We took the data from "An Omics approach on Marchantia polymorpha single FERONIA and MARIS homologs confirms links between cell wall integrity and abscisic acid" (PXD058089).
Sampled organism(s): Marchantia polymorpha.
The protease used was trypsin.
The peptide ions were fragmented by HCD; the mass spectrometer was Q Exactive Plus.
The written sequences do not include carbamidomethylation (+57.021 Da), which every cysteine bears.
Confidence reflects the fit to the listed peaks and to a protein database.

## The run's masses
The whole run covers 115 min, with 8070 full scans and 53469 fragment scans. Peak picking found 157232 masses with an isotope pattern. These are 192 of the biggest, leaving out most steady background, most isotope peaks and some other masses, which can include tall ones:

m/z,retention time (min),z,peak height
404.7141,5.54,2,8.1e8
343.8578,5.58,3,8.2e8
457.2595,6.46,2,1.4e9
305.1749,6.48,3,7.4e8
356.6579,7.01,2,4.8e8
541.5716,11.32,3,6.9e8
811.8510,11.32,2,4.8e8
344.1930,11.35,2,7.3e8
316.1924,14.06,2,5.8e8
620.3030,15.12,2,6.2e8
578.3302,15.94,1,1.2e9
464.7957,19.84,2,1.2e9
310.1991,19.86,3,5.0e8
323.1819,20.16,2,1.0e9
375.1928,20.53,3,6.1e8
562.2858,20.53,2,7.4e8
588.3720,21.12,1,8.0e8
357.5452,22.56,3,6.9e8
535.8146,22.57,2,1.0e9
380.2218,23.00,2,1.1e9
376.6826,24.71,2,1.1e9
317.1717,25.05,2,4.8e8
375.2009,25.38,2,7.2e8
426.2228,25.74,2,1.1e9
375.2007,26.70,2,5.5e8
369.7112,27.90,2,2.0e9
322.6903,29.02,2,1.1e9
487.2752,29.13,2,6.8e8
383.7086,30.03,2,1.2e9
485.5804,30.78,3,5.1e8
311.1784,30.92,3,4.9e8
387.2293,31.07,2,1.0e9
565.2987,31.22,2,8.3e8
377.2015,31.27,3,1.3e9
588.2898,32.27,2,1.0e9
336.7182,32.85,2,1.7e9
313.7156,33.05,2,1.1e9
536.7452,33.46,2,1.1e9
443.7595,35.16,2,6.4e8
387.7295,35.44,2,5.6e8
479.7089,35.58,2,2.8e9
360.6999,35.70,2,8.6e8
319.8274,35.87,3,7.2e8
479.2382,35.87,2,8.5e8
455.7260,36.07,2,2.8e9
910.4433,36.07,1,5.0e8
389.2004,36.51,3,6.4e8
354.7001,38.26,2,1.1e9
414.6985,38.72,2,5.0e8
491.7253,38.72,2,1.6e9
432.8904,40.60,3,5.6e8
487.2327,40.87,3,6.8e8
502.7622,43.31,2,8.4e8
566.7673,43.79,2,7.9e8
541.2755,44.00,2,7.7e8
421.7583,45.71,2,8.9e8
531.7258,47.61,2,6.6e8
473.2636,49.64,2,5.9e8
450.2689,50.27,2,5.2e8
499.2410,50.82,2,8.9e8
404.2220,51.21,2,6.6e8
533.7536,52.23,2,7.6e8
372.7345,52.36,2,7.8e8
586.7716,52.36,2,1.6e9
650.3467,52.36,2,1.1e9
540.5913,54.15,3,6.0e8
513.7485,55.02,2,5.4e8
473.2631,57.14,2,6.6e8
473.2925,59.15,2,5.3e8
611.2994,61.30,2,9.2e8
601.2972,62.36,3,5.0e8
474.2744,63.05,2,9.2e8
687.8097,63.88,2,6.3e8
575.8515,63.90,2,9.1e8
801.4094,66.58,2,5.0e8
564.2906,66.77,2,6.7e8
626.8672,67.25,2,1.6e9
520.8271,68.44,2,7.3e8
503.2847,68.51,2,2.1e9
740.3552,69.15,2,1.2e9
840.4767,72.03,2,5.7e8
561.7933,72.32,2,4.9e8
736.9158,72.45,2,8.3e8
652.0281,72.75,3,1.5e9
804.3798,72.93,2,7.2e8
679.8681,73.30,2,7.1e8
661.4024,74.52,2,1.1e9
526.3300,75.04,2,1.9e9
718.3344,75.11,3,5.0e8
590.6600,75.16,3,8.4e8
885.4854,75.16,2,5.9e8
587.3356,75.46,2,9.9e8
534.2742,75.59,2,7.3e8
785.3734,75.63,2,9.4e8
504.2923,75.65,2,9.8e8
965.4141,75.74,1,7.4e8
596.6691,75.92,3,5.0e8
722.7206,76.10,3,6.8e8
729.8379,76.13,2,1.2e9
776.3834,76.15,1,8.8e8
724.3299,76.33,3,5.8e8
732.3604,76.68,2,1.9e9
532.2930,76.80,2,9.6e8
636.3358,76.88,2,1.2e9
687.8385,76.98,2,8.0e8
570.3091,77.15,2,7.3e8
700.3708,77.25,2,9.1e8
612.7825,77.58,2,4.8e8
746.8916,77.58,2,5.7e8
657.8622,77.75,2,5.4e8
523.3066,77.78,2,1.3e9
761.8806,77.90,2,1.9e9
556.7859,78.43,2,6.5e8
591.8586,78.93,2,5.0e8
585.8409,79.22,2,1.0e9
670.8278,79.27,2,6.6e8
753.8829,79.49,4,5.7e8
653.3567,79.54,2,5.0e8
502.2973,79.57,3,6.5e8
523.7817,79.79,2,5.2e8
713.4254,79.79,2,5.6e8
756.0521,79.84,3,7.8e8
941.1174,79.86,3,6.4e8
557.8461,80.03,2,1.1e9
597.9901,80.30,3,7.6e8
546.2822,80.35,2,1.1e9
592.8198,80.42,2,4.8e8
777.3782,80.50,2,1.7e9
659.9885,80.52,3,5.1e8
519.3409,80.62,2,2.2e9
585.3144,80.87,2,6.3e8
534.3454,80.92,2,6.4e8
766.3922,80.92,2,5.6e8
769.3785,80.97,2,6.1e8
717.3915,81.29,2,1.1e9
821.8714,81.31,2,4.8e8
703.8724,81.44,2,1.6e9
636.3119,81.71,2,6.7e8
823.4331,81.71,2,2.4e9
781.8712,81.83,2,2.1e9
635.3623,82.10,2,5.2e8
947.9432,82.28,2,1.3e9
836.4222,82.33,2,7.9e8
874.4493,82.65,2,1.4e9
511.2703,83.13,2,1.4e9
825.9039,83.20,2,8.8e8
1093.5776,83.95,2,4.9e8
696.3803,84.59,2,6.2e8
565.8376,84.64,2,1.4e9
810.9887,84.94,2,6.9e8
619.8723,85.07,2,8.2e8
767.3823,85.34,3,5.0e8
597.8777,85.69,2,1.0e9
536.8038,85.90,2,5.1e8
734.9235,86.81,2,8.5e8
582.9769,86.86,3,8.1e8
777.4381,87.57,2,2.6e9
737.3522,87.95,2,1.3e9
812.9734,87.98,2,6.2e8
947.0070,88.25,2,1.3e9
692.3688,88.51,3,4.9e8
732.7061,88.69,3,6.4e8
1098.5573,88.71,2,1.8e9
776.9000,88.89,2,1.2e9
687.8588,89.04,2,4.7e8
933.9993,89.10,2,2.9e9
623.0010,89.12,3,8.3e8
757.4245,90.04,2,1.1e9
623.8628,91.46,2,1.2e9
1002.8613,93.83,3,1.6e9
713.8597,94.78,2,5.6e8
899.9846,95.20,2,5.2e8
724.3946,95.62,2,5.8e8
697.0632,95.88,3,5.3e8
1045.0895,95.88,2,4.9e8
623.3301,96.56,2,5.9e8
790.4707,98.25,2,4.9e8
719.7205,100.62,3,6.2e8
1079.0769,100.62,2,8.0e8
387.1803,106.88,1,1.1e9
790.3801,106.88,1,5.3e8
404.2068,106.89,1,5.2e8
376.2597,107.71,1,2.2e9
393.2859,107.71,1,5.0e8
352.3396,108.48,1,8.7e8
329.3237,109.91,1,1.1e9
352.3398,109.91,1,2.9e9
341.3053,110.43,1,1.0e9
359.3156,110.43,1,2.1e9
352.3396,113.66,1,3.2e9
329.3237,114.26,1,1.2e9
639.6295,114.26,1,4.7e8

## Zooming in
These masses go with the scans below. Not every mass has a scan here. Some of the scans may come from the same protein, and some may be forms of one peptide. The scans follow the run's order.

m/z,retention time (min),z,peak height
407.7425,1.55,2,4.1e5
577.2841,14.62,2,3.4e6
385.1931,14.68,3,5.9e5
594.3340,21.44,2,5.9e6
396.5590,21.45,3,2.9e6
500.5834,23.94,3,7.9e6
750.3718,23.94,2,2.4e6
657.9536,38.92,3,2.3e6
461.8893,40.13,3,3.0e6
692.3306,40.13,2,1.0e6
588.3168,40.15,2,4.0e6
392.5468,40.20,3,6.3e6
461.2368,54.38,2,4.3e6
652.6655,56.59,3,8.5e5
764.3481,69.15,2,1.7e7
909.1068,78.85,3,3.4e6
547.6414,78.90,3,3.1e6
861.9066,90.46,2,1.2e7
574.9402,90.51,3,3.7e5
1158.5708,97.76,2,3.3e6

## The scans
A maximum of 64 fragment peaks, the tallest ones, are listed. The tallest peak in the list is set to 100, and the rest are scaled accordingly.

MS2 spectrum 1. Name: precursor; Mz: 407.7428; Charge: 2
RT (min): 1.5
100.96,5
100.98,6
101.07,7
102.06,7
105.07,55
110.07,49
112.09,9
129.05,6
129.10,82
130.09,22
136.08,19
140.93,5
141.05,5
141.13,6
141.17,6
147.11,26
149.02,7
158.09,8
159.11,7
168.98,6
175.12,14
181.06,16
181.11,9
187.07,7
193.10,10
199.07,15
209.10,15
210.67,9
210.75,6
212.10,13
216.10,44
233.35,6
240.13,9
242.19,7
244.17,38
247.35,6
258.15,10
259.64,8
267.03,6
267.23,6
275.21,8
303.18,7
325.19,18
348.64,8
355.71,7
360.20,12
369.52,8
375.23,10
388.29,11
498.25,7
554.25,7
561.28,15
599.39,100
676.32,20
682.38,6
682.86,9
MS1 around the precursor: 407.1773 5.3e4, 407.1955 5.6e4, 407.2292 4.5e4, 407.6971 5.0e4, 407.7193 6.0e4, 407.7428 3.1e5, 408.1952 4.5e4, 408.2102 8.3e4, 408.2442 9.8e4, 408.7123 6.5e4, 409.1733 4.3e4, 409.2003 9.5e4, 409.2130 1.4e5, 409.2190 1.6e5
Candidate peptides:
#1 SQPNLKK, probability 35%
Protein: Succinate dehydrogenase [ubiquinone] iron-sulfur subunit, mitochondrial (AXG93_2278s1690, A0A176WFR5), if the peptide is right
Interpreted peaks: 129.10 -> y1-H2O, 130.09 -> y1-NH3, 147.11 -> y1, 199.07 -> b2-NH3, 216.10 -> b2, 275.21 -> y2, 325.19 -> internal PNL, 355.71 -> y6-NH3^2+, 388.29 -> y3, 599.39 -> y5

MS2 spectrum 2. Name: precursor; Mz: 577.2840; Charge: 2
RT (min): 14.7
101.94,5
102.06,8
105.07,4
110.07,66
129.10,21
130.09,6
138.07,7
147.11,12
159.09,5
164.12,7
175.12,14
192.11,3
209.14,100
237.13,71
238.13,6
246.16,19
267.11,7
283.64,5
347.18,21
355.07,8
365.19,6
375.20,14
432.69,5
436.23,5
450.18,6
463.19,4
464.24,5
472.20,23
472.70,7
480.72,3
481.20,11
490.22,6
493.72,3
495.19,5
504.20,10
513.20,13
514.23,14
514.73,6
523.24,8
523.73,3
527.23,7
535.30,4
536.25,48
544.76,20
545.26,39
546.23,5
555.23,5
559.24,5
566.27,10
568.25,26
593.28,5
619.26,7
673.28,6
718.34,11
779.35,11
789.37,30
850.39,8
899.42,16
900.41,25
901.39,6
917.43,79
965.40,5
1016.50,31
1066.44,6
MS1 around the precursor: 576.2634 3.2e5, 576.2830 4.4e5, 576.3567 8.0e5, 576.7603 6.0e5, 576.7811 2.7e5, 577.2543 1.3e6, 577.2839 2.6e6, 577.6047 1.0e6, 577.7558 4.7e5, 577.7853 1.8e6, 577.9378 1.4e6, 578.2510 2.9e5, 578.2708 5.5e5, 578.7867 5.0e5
Candidate peptides:
#1 HVQAVEDEAR, probability 99%
Protein: Uncharacterized protein (AXG93_1881s1240, A0A176W5B2)
Interpreted peaks: 102.06 -> Imm-E, 110.07 -> Imm-H, 175.12 -> y1, 209.14 -> a2, 237.13 -> b2, 246.16 -> y2, 347.18 -> b3-H2O, 365.19 -> b3, 375.20 -> y3, 436.23 -> b4, 490.22 -> y4, 535.30 -> b5, 619.26 -> y5, 718.34 -> y6, 789.37 -> y7, 899.42 -> y8-H2O, 900.41 -> y8-NH3, 917.43 -> y8, 1016.50 -> y9

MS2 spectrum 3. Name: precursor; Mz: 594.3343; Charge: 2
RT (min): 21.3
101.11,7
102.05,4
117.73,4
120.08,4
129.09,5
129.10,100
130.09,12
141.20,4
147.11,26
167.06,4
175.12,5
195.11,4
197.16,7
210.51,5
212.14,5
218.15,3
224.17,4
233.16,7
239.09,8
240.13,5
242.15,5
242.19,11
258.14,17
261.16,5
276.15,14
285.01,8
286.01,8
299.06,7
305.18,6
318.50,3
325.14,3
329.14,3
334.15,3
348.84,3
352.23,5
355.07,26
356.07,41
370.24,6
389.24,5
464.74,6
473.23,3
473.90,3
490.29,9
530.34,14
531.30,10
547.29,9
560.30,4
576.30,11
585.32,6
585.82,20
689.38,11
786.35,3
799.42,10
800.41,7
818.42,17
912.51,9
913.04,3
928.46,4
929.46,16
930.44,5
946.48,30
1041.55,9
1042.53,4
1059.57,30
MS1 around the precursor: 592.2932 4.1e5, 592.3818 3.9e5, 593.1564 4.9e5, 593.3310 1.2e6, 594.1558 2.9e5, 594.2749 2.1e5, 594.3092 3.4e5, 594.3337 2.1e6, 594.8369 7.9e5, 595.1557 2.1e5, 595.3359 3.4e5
Candidate peptides:
#1 KLQEAQTLEK, probability 99%
Protein: Uncharacterized protein (AXG93_1881s1240, A0A176W5B2)
Interpreted peaks: 101.11 -> a1, 102.05 -> Imm-E, 129.10 -> y1-H2O, 130.09 -> y1-NH3, 147.11 -> y1, 224.17 -> b2-H2O, 242.15 -> internal LQ, 242.19 -> b2, 258.14 -> y2-H2O, 276.15 -> y2, 329.14 -> internal QEA, 352.23 -> b3-H2O, 370.24 -> b3, 389.24 -> y3, 464.74 -> y8-H2O^2+, 490.29 -> y4, 585.32 -> precursor-H2O^2+, 585.82 -> precursor-NH3^2+, 689.38 -> y6, 799.42 -> b7, 800.41 -> y7-H2O, 818.42 -> y7, 912.51 -> b8, 928.46 -> y8-H2O, 929.46 -> y8-NH3, 946.48 -> y8, 1041.55 -> b9, 1042.53 -> y9-NH3, 1059.57 -> y9

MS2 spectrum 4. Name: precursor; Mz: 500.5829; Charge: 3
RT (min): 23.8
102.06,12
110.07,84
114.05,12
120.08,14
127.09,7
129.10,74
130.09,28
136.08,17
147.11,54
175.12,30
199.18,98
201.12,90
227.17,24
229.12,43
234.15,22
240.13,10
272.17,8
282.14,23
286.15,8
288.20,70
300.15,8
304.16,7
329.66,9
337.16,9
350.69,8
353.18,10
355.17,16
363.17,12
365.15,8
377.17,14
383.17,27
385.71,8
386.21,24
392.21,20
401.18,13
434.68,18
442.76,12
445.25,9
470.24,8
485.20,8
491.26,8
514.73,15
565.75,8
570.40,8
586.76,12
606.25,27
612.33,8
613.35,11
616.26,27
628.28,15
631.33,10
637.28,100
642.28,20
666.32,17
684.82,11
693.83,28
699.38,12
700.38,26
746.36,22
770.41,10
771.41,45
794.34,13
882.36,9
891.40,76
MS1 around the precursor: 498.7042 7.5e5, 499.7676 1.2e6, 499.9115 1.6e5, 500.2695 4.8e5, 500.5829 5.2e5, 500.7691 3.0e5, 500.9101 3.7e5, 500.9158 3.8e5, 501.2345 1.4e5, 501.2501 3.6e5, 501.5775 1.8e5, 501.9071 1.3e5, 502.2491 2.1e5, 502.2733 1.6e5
Candidate peptides:
#1 LLTGSHPSEADSASK, probability 99%
Protein: Uncharacterized protein (AXG93_1881s1240, A0A176W5B2)
Interpreted peaks: 102.06 -> Imm-E, 110.07 -> Imm-H, 129.10 -> y1-H2O, 130.09 -> y1-NH3, 147.11 -> y1, 199.18 -> a2, 227.17 -> b2, 234.15 -> y2, 383.17 -> internal TGSH, 392.21 -> y4, 514.73 -> y10^2+, 586.76 -> y12^2+, 628.28 -> y13-H2O^2+, 637.28 -> y13^2+, 684.82 -> y14-H2O^2+, 693.83 -> y14^2+, 794.34 -> y8, 891.40 -> y9

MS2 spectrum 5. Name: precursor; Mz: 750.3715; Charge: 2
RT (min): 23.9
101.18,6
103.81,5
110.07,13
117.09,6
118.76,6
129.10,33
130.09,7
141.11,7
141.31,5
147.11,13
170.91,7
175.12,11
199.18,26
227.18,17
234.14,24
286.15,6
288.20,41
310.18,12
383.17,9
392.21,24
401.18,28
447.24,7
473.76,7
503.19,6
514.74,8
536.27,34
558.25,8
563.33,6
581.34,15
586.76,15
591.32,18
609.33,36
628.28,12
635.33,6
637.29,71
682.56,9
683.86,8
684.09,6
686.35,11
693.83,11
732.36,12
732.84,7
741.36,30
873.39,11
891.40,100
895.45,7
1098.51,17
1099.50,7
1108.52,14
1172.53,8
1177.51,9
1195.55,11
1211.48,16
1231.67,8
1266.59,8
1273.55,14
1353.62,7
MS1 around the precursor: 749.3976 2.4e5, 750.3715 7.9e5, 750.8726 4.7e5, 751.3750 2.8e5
The same neutral mass as scan 4, in a different charge state and at about the same time. Shared peaks include that scan's y1, y2, y4, y9, y10^2+, y12^2+, y13^2+ and y14^2+.
Candidate peptides:
#1 LLTGSHPSEADSASK, probability 99%
Protein: Uncharacterized protein (AXG93_1881s1240, A0A176W5B2)
Interpreted peaks: 110.07 -> Imm-H, 129.10 -> y1-H2O, 130.09 -> y1-NH3, 147.11 -> y1, 199.18 -> a2, 227.18 -> b2, 234.14 -> y2, 383.17 -> internal TGSH, 392.21 -> y4, 514.74 -> y10^2+, 558.25 -> y11^2+, 581.34 -> a6, 586.76 -> y12^2+, 591.32 -> b6-H2O, 609.33 -> b6, 628.28 -> y13-H2O^2+, 637.29 -> y13^2+, 693.83 -> y14^2+, 741.36 -> precursor-H2O^2+, 873.39 -> y9-H2O, 891.40 -> y9, 1108.52 -> b11, 1172.53 -> y12, 1195.55 -> b12, 1266.59 -> b13, 1273.55 -> y13, 1353.62 -> b14

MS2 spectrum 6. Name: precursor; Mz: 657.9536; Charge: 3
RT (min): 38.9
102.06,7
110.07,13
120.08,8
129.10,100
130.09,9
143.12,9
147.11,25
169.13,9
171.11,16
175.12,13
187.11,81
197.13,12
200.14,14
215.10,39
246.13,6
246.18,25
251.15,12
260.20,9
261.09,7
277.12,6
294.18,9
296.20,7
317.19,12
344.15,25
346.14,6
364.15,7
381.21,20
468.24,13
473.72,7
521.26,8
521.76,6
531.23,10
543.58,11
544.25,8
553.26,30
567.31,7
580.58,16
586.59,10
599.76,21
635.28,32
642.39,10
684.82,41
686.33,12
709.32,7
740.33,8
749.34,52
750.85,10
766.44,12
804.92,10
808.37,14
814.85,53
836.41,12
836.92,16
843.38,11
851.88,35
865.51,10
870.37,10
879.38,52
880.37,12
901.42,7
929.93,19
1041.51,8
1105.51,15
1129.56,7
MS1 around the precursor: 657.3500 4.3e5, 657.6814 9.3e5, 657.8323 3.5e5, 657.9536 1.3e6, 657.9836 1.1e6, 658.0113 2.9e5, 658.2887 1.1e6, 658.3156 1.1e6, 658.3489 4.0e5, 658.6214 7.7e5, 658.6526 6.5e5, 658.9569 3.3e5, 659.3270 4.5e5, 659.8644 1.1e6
Candidate peptides:
#1 DVEMEVAHDENDRDAAR, probability 99%
Protein: Uncharacterized protein (AXG93_1881s1240, A0A176W5B2)
Interpreted peaks: 102.06 -> Imm-E, 110.07 -> Imm-H, 143.12 -> internal VA-CO, 171.11 -> internal VA, 175.12 -> y1, 187.11 -> a2, 215.10 -> b2, 261.09 -> internal EM, 317.19 -> y3, 344.15 -> b3, 473.72 -> y8^2+, 531.23 -> y9^2+, 543.58 -> y14^3+, 586.59 -> y15^3+, 599.76 -> y10^2+, 635.28 -> y11^2+, 684.82 -> y12^2+, 740.33 -> y13-H2O^2+, 749.34 -> y13^2+, 814.85 -> y14^2+, 870.37 -> y15-H2O^2+, 879.38 -> y15^2+

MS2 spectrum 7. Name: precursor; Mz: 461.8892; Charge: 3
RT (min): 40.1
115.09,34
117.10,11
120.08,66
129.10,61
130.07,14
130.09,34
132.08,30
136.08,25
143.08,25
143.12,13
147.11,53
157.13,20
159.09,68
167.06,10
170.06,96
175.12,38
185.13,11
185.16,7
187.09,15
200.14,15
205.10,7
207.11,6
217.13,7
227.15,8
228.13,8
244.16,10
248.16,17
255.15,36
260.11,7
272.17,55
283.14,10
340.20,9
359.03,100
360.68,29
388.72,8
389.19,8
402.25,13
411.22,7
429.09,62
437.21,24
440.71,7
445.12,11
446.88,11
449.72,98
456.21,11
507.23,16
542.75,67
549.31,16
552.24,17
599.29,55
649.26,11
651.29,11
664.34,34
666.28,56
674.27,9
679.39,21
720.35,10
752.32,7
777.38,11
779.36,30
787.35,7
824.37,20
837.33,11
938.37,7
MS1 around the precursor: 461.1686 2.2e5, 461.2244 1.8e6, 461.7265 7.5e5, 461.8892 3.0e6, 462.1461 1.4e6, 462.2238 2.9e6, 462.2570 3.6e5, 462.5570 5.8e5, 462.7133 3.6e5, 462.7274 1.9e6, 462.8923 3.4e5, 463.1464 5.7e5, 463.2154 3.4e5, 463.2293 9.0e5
Candidate peptides:
#1 WIADSRDEYTK, probability 99%
Protein: Succinate dehydrogenase [ubiquinone] iron-sulfur subunit, mitochondrial (AXG93_2278s1690, A0A176WFR5)
Interpreted peaks: 129.10 -> y1-H2O, 130.09 -> y1-NH3, 136.08 -> Imm-Y, 147.11 -> y1, 159.09 -> Imm-W, 248.16 -> y2, 272.17 -> a2, 411.22 -> y3, 440.71 -> y7-H2O^2+, 449.72 -> y7^2+, 456.21 -> precursor-NH3^3+, 507.23 -> y8^2+, 542.75 -> y9^2+, 599.29 -> y10^2+

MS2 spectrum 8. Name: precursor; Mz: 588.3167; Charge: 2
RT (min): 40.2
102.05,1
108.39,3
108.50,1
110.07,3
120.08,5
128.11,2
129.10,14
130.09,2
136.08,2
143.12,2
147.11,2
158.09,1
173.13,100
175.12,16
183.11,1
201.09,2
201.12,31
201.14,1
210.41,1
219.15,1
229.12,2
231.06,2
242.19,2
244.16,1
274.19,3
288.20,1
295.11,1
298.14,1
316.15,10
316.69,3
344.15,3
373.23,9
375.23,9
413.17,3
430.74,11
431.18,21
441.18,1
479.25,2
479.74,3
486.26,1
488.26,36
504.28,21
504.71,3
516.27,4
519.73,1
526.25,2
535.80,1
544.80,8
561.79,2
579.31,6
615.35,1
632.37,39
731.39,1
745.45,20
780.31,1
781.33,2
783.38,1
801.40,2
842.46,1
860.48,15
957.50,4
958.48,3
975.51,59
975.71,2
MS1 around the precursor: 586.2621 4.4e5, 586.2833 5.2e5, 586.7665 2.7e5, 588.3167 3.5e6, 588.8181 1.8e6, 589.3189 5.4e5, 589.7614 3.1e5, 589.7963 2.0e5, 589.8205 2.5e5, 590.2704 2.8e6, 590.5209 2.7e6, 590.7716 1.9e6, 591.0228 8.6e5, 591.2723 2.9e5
Candidate peptides:
#1 SIDDIKETVR, probability 99%
Protein: Uncharacterized protein (AXG93_1881s1240, A0A176W5B2)
Interpreted peaks: 102.05 -> Imm-E, 158.09 -> y1-NH3, 173.13 -> a2, 175.12 -> y1, 183.11 -> b2-H2O, 201.12 -> b2, 229.12 -> internal ID, 231.06 -> internal DD, 242.19 -> internal IK, 274.19 -> y2, 298.14 -> b3-H2O, 316.15 -> b3, 316.69 -> y5^2+, 344.15 -> internal IDD, 373.23 -> y6^2+, 375.23 -> y3, 413.17 -> b4-H2O, 430.74 -> y7^2+, 431.18 -> b4, 479.25 -> y8-H2O^2+, 479.74 -> y8-NH3^2+, 486.26 -> y4-H2O, 488.26 -> y8^2+, 504.28 -> y4, 526.25 -> b5-H2O, 535.80 -> y9-H2O^2+, 544.80 -> y9^2+, 579.31 -> precursor-H2O^2+, 615.35 -> y5-NH3, 632.37 -> y5, 745.45 -> y6, 783.38 -> b7-H2O, 801.40 -> b7, 860.48 -> y7, 957.50 -> y8-H2O, 958.48 -> y8-NH3, 975.51 -> y8

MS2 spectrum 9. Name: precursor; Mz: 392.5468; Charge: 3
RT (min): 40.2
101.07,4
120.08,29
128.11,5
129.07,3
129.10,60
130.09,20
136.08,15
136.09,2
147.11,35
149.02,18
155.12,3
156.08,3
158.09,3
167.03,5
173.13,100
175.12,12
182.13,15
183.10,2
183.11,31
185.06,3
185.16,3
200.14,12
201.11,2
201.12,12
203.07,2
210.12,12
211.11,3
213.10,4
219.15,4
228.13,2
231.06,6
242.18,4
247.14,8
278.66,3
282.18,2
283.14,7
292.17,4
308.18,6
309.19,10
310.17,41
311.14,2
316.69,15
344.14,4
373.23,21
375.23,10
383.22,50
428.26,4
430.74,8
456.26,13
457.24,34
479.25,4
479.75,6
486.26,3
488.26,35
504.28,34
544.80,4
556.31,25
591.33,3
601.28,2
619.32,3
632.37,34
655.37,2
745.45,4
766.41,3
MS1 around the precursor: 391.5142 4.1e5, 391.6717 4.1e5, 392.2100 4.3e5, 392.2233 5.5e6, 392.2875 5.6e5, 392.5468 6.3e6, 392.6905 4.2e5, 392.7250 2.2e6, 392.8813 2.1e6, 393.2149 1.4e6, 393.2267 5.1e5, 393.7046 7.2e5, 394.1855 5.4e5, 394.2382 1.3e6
The same neutral mass as scan 8, at another charge and at about the same time. Shared peaks include scan 8's y4, y5, y5^2+, y6, y6^2+, y7^2+, y8^2+ and y9^2+.
Candidate peptides:
#1 SIDDIKETVR, probability 99%
Protein: Uncharacterized protein (AXG93_1881s1240, A0A176W5B2)
Interpreted peaks: 158.09 -> y1-NH3, 173.13 -> a2, 175.12 -> y1, 183.11 -> b2-H2O, 201.12 -> b2, 203.07 -> internal DD-CO, 231.06 -> internal DD, 242.18 -> internal IK, 308.18 -> y5-NH3^2+, 316.69 -> y5^2+, 344.14 -> internal IDD, 373.23 -> y6^2+, 375.23 -> y3, 430.74 -> y7^2+, 479.25 -> y8-H2O^2+, 479.75 -> y8-NH3^2+, 486.26 -> y4-H2O, 488.26 -> y8^2+, 504.28 -> y4, 544.80 -> y9^2+, 632.37 -> y5, 745.45 -> y6

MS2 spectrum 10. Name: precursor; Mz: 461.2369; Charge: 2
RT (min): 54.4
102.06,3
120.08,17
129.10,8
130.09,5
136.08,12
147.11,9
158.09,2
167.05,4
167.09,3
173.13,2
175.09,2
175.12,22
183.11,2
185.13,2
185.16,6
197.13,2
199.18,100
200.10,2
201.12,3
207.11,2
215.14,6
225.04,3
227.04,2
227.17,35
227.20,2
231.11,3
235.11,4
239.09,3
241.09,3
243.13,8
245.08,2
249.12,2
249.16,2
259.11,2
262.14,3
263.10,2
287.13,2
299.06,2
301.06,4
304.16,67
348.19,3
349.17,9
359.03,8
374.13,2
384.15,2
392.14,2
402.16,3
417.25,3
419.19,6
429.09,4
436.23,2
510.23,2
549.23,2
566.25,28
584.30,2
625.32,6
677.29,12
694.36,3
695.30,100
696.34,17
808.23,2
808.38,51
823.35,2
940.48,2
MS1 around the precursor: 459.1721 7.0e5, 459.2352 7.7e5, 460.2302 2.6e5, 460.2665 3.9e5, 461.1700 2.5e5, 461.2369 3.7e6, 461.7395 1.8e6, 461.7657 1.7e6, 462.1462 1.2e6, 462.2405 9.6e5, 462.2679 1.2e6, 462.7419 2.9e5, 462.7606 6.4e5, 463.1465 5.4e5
Candidate peptides:
#1 ILEFDER, probability 99%
Protein: Protein-lysine N-methyltransferase (AXG93_4805s1080, A0A176VI15)
Interpreted peaks: 102.06 -> Imm-E, 120.08 -> Imm-F, 158.09 -> y1-NH3, 175.12 -> y1, 199.18 -> a2, 215.14 -> internal LE-CO, 227.17 -> b2, 235.11 -> internal FD-CO, 243.13 -> internal LE, 263.10 -> internal FD, 287.13 -> y2-NH3, 304.16 -> y2, 374.13 -> internal EFD-H2O, 392.14 -> internal EFD, 402.16 -> y3-NH3, 419.19 -> y3, 549.23 -> y4-NH3, 566.25 -> y4, 677.29 -> y5-H2O, 695.30 -> y5, 808.38 -> y6

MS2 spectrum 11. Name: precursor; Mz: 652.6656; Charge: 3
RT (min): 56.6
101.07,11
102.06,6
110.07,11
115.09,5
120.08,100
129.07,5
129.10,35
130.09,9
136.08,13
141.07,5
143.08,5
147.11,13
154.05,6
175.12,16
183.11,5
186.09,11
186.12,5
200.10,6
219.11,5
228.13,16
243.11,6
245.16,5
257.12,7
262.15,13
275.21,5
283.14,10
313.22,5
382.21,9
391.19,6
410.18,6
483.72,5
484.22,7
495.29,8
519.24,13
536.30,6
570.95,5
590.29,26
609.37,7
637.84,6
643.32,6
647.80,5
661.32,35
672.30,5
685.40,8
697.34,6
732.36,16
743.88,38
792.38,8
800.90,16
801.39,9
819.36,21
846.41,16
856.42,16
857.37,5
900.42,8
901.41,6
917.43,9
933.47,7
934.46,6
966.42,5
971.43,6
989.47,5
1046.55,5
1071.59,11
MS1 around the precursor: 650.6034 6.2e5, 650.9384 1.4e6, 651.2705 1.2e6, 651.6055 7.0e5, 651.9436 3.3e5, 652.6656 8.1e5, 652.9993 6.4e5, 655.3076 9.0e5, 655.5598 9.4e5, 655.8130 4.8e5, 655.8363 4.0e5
Candidate peptides:
#1 AGVQNPDEVLHVGDSYKK, probability 99%
Protein: Haloacid dehalogenase-like hydrolase domain-containing protein 3 (AXG93_2584s1240, A0A176VGQ8)
Interpreted peaks: 101.07 -> a2, 102.06 -> Imm-E, 110.07 -> Imm-H, 129.07 -> b2, 129.10 -> y1-H2O, 130.09 -> y1-NH3, 136.08 -> Imm-Y, 147.11 -> y1, 228.13 -> b3, 275.21 -> y2, 637.84 -> y11^2+, 697.34 -> y6, 743.88 -> y13^2+, 792.38 -> y14-NH3^2+, 800.90 -> y14^2+, 856.42 -> y15-NH3^2+, 933.47 -> y8, 934.46 -> y17-NH3^2+, 1046.55 -> y9

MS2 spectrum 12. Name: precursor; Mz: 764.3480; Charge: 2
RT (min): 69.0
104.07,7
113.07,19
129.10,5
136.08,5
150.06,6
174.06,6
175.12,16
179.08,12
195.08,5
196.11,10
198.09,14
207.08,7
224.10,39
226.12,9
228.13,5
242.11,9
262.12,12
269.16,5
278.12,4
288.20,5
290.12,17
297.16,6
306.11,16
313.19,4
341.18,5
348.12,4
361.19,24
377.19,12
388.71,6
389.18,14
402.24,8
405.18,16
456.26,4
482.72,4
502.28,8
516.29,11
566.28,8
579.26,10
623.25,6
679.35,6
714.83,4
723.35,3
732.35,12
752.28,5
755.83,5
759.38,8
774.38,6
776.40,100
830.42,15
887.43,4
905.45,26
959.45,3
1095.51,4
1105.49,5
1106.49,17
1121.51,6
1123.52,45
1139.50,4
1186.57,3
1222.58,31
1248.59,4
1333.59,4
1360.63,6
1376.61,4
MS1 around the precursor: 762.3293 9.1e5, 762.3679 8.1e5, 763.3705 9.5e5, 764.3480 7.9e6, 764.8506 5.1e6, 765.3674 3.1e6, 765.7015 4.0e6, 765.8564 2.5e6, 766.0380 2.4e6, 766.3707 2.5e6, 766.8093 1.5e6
Candidate peptides: unknown

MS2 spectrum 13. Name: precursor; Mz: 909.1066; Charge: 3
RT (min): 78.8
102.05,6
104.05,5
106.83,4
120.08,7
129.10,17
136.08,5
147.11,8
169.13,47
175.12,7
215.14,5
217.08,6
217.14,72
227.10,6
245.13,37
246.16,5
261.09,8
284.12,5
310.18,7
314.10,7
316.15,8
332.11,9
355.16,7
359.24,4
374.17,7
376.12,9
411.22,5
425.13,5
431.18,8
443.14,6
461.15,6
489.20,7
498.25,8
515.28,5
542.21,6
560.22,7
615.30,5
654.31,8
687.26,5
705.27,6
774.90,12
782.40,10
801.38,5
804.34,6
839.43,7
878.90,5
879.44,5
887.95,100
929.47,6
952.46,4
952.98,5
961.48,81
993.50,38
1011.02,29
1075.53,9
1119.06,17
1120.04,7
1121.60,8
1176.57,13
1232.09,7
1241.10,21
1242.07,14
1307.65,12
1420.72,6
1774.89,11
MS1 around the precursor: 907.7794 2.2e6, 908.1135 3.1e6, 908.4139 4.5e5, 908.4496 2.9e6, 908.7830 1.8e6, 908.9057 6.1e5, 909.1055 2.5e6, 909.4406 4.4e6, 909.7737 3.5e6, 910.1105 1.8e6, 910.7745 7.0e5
Candidate peptides:
#1 LMEDSEVFPEGALGEKPGGGNISTYK, probability 99%
Protein: Uncharacterized protein (AXG93_1881s1240, A0A176W5B2)
Interpreted peaks: 102.05 -> Imm-E, 104.05 -> Imm-M, 120.08 -> Imm-F, 129.10 -> y1-H2O, 136.08 -> Imm-Y, 147.11 -> y1, 217.08 -> internal SE, 217.14 -> a2, 227.10 -> internal PE, 245.13 -> b2, 261.09 -> internal ME, 284.12 -> internal PEG, 310.18 -> y2, 314.10 -> internal EDS-H2O, 316.15 -> internal SEV, 332.11 -> internal EDS, 355.16 -> internal PEGA, 374.17 -> b3, 376.12 -> internal MED, 411.22 -> y3, 431.18 -> internal DSEV, 461.15 -> internal EDSE, 489.20 -> b4, 498.25 -> y4, 687.26 -> b6-H2O, 705.27 -> b6, 774.90 -> y16^2+, 782.40 -> y7, 804.34 -> b7, 839.43 -> y8, 879.44 -> y18-NH3^2+, 887.95 -> y18^2+, 952.98 -> y19-NH3^2+, 961.48 -> y19^2+, 993.50 -> y10, 1011.02 -> y20^2+, 1075.53 -> y21^2+, 1119.06 -> y22^2+, 1121.60 -> y11, 1176.57 -> y23^2+, 1232.09 -> y24-H2O^2+, 1241.10 -> y24^2+, 1307.65 -> y13, 1774.89 -> y18

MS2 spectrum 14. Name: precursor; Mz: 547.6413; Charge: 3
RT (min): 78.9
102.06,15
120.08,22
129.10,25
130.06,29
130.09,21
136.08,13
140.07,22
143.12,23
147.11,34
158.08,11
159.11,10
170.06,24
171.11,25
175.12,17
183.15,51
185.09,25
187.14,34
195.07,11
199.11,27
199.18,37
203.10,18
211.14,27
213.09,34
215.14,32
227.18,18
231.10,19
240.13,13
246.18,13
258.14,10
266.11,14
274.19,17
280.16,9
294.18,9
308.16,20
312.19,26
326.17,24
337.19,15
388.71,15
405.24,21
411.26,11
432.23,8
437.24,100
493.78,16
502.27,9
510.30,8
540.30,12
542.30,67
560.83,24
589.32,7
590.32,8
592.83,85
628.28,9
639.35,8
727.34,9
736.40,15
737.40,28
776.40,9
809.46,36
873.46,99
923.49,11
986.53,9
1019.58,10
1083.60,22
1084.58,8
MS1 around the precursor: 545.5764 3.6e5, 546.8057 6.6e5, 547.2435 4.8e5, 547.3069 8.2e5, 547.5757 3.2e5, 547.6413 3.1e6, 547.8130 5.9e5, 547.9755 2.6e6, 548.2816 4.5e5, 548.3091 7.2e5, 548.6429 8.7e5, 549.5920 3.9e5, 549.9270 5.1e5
Candidate peptides:
#1 ETLITPLPHM(+15.99)FVVK, probability 99%
Protein: Succinate dehydrogenase [ubiquinone] iron-sulfur subunit, mitochondrial (AXG93_2278s1690, A0A176WFR5)
Interpreted peaks: 102.06 -> a1, 120.08 -> Imm-F, 129.10 -> y1-H2O, 130.09 -> y1-NH3, 147.11 -> y1, 171.11 -> internal TP-CO, 183.15 -> internal PL-CO, 187.14 -> internal TL-CO, 199.11 -> internal TP, 199.18 -> internal LI-CO, 203.10 -> a2, 211.14 -> internal PL, 213.09 -> b2-H2O, 215.14 -> internal TL, 227.18 -> internal LI, 231.10 -> b2, 246.18 -> y2, 294.18 -> internal ITP-H2O, 312.19 -> internal ITP, 326.17 -> b3-H2O, 388.71 -> y6^2+, 405.24 -> y7-CH4SO^2+, 437.24 -> y7^2+, 493.78 -> y8^2+, 540.30 -> b5-H2O, 542.30 -> y9^2+, 560.83 -> y10-CH4SO^2+, 592.83 -> y10^2+, 639.35 -> y5, 809.46 -> y7-CH4SO, 873.46 -> y7, 1083.60 -> y9

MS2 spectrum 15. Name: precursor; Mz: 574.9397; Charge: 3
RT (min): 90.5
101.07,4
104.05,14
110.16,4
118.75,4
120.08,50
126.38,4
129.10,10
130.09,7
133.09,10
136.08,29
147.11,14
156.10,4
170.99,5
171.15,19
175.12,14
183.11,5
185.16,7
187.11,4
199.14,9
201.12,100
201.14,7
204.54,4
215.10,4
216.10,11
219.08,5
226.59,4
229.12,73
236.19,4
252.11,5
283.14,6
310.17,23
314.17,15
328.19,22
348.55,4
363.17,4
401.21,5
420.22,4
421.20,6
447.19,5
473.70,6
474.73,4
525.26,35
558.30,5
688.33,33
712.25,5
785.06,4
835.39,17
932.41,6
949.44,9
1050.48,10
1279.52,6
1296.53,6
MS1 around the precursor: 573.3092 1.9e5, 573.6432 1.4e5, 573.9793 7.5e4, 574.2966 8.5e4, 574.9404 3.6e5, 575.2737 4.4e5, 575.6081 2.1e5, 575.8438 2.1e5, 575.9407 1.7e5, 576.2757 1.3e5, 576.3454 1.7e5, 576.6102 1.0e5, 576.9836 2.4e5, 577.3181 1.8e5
Candidate peptides:
#1 DLVVDMTNFYSQYK, probability 99%
Protein: Succinate dehydrogenase [ubiquinone] iron-sulfur subunit, mitochondrial (AXG93_2278s1690, A0A176WFR5)
Interpreted peaks: 101.07 -> Imm-Q, 104.05 -> Imm-M, 120.08 -> Imm-F, 129.10 -> y1-H2O, 130.09 -> y1-NH3, 136.08 -> Imm-Y, 147.11 -> y1, 171.15 -> internal VV-CO, 187.11 -> internal VD-CO, 199.14 -> internal VV, 201.12 -> a2, 215.10 -> internal VD, 216.10 -> internal TN, 229.12 -> b2, 310.17 -> y2, 314.17 -> internal VVD, 328.19 -> b3, 363.17 -> internal TNF, 420.22 -> y3-H2O, 421.20 -> y3-NH3, 447.19 -> internal VDMT, 525.26 -> y4, 688.33 -> y5, 835.39 -> y6, 932.41 -> y7-NH3, 949.44 -> y7, 1050.48 -> y8, 1279.52 -> y10-NH3

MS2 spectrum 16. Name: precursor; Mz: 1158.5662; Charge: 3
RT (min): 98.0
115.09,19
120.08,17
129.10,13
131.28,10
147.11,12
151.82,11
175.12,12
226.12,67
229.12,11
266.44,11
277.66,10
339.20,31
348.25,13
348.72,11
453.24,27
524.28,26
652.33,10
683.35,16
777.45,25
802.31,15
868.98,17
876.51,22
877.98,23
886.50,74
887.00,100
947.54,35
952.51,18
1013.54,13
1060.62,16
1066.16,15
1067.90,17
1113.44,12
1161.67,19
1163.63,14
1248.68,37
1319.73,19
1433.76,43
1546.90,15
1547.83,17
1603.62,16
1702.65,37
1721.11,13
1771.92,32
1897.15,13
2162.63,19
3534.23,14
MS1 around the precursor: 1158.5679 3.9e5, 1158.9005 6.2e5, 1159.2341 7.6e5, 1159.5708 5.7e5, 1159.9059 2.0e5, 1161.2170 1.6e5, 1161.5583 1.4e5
Candidate peptides:
#1 VEEKEQEQEEDDDVPQLNASTLAVLQEFLK, probability 90%
Protein: Protein-lysine N-methyltransferase (AXG93_4805s1080, A0A176VI15)
Interpreted peaks: 120.08 -> Imm-F, 129.10 -> y1-H2O, 147.11 -> y1, 229.12 -> b2, 339.20 -> internal PQL, 453.24 -> internal PQLN, 524.28 -> internal PQLNA, 777.45 -> y6, 802.31 -> b13^2+, 876.51 -> y7, 877.98 -> y16-NH3^2+, 886.50 -> y16^2+, 887.00 -> y16^2+ M+1, 947.54 -> y8, 1060.62 -> y9, 1161.67 -> y10, 1248.68 -> y11, 1319.73 -> y12, 1433.76 -> y13, 1546.90 -> y14, 1603.62 -> b13, 1702.65 -> b14

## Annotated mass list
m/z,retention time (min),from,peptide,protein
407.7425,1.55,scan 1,SQPNLKK (only a guess),"Succinate dehydrogenase [ubiquinone] iron-sulfur subunit, mitochondrial (A0A176WFR5), if the peptide is right"
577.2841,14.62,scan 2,HVQAVEDEAR,Uncharacterized protein (A0A176W5B2)
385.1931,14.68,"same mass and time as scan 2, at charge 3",HVQAVEDEAR,Uncharacterized protein (A0A176W5B2)
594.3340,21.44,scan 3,KLQEAQTLEK,Uncharacterized protein (A0A176W5B2)
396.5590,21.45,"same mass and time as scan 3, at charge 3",KLQEAQTLEK,Uncharacterized protein (A0A176W5B2)
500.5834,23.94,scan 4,LLTGSHPSEADSASK,Uncharacterized protein (A0A176W5B2)
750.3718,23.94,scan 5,LLTGSHPSEADSASK,Uncharacterized protein (A0A176W5B2)
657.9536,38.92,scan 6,DVEMEVAHDENDRDAAR,Uncharacterized protein (A0A176W5B2)
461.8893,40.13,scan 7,WIADSRDEYTK,"Succinate dehydrogenase [ubiquinone] iron-sulfur subunit, mitochondrial (A0A176WFR5)"
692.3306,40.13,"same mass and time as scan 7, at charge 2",WIADSRDEYTK,"Succinate dehydrogenase [ubiquinone] iron-sulfur subunit, mitochondrial (A0A176WFR5)"
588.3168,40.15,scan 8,SIDDIKETVR,Uncharacterized protein (A0A176W5B2)
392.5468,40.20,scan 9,SIDDIKETVR,Uncharacterized protein (A0A176W5B2)
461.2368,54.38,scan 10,ILEFDER,Protein-lysine N-methyltransferase (A0A176VI15)
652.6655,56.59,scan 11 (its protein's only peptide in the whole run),AGVQNPDEVLHVGDSYKK,Haloacid dehalogenase-like hydrolase domain-containing protein 3 (A0A176VGQ8) (rests on one peptide)
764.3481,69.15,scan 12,not assigned,-
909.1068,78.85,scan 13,LMEDSEVFPEGALGEKPGGGNISTYK,Uncharacterized protein (A0A176W5B2)
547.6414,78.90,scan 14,ETLITPLPHM(+15.99)FVVK,"Succinate dehydrogenase [ubiquinone] iron-sulfur subunit, mitochondrial (A0A176WFR5)"
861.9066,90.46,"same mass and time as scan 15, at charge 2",DLVVDMTNFYSQYK,"Succinate dehydrogenase [ubiquinone] iron-sulfur subunit, mitochondrial (A0A176WFR5)"
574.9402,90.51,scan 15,DLVVDMTNFYSQYK,"Succinate dehydrogenase [ubiquinone] iron-sulfur subunit, mitochondrial (A0A176WFR5)"
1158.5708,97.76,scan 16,VEEKEQEQEEDDDVPQLNASTLAVLQEFLK,Protein-lysine N-methyltransferase (A0A176VI15)

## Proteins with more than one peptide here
- Scans 2, 3, 4, 5, 6, 8, 9 and 13: 6 peptides of Uncharacterized protein (AXG93_1881s1240, A0A176W5B2). These scans cover residues 378-392, 467-476, 935-951, 1056-1081, 1227-1236 and 1838-1847 of its 1871 residues.
- Scans 7, 14 and 15: 3 peptides of Succinate dehydrogenase [ubiquinone] iron-sulfur subunit, mitochondrial (AXG93_2278s1690, A0A176WFR5). These scans cover residues 147-174 and 241-251 of its 296 residues. Scan 1 may belong here too.
- Scans 10 and 16: 2 peptides of Protein-lysine N-methyltransferase (AXG93_4805s1080, A0A176VI15). These scans cover residues 5-34 and 119-125 of its 265 residues.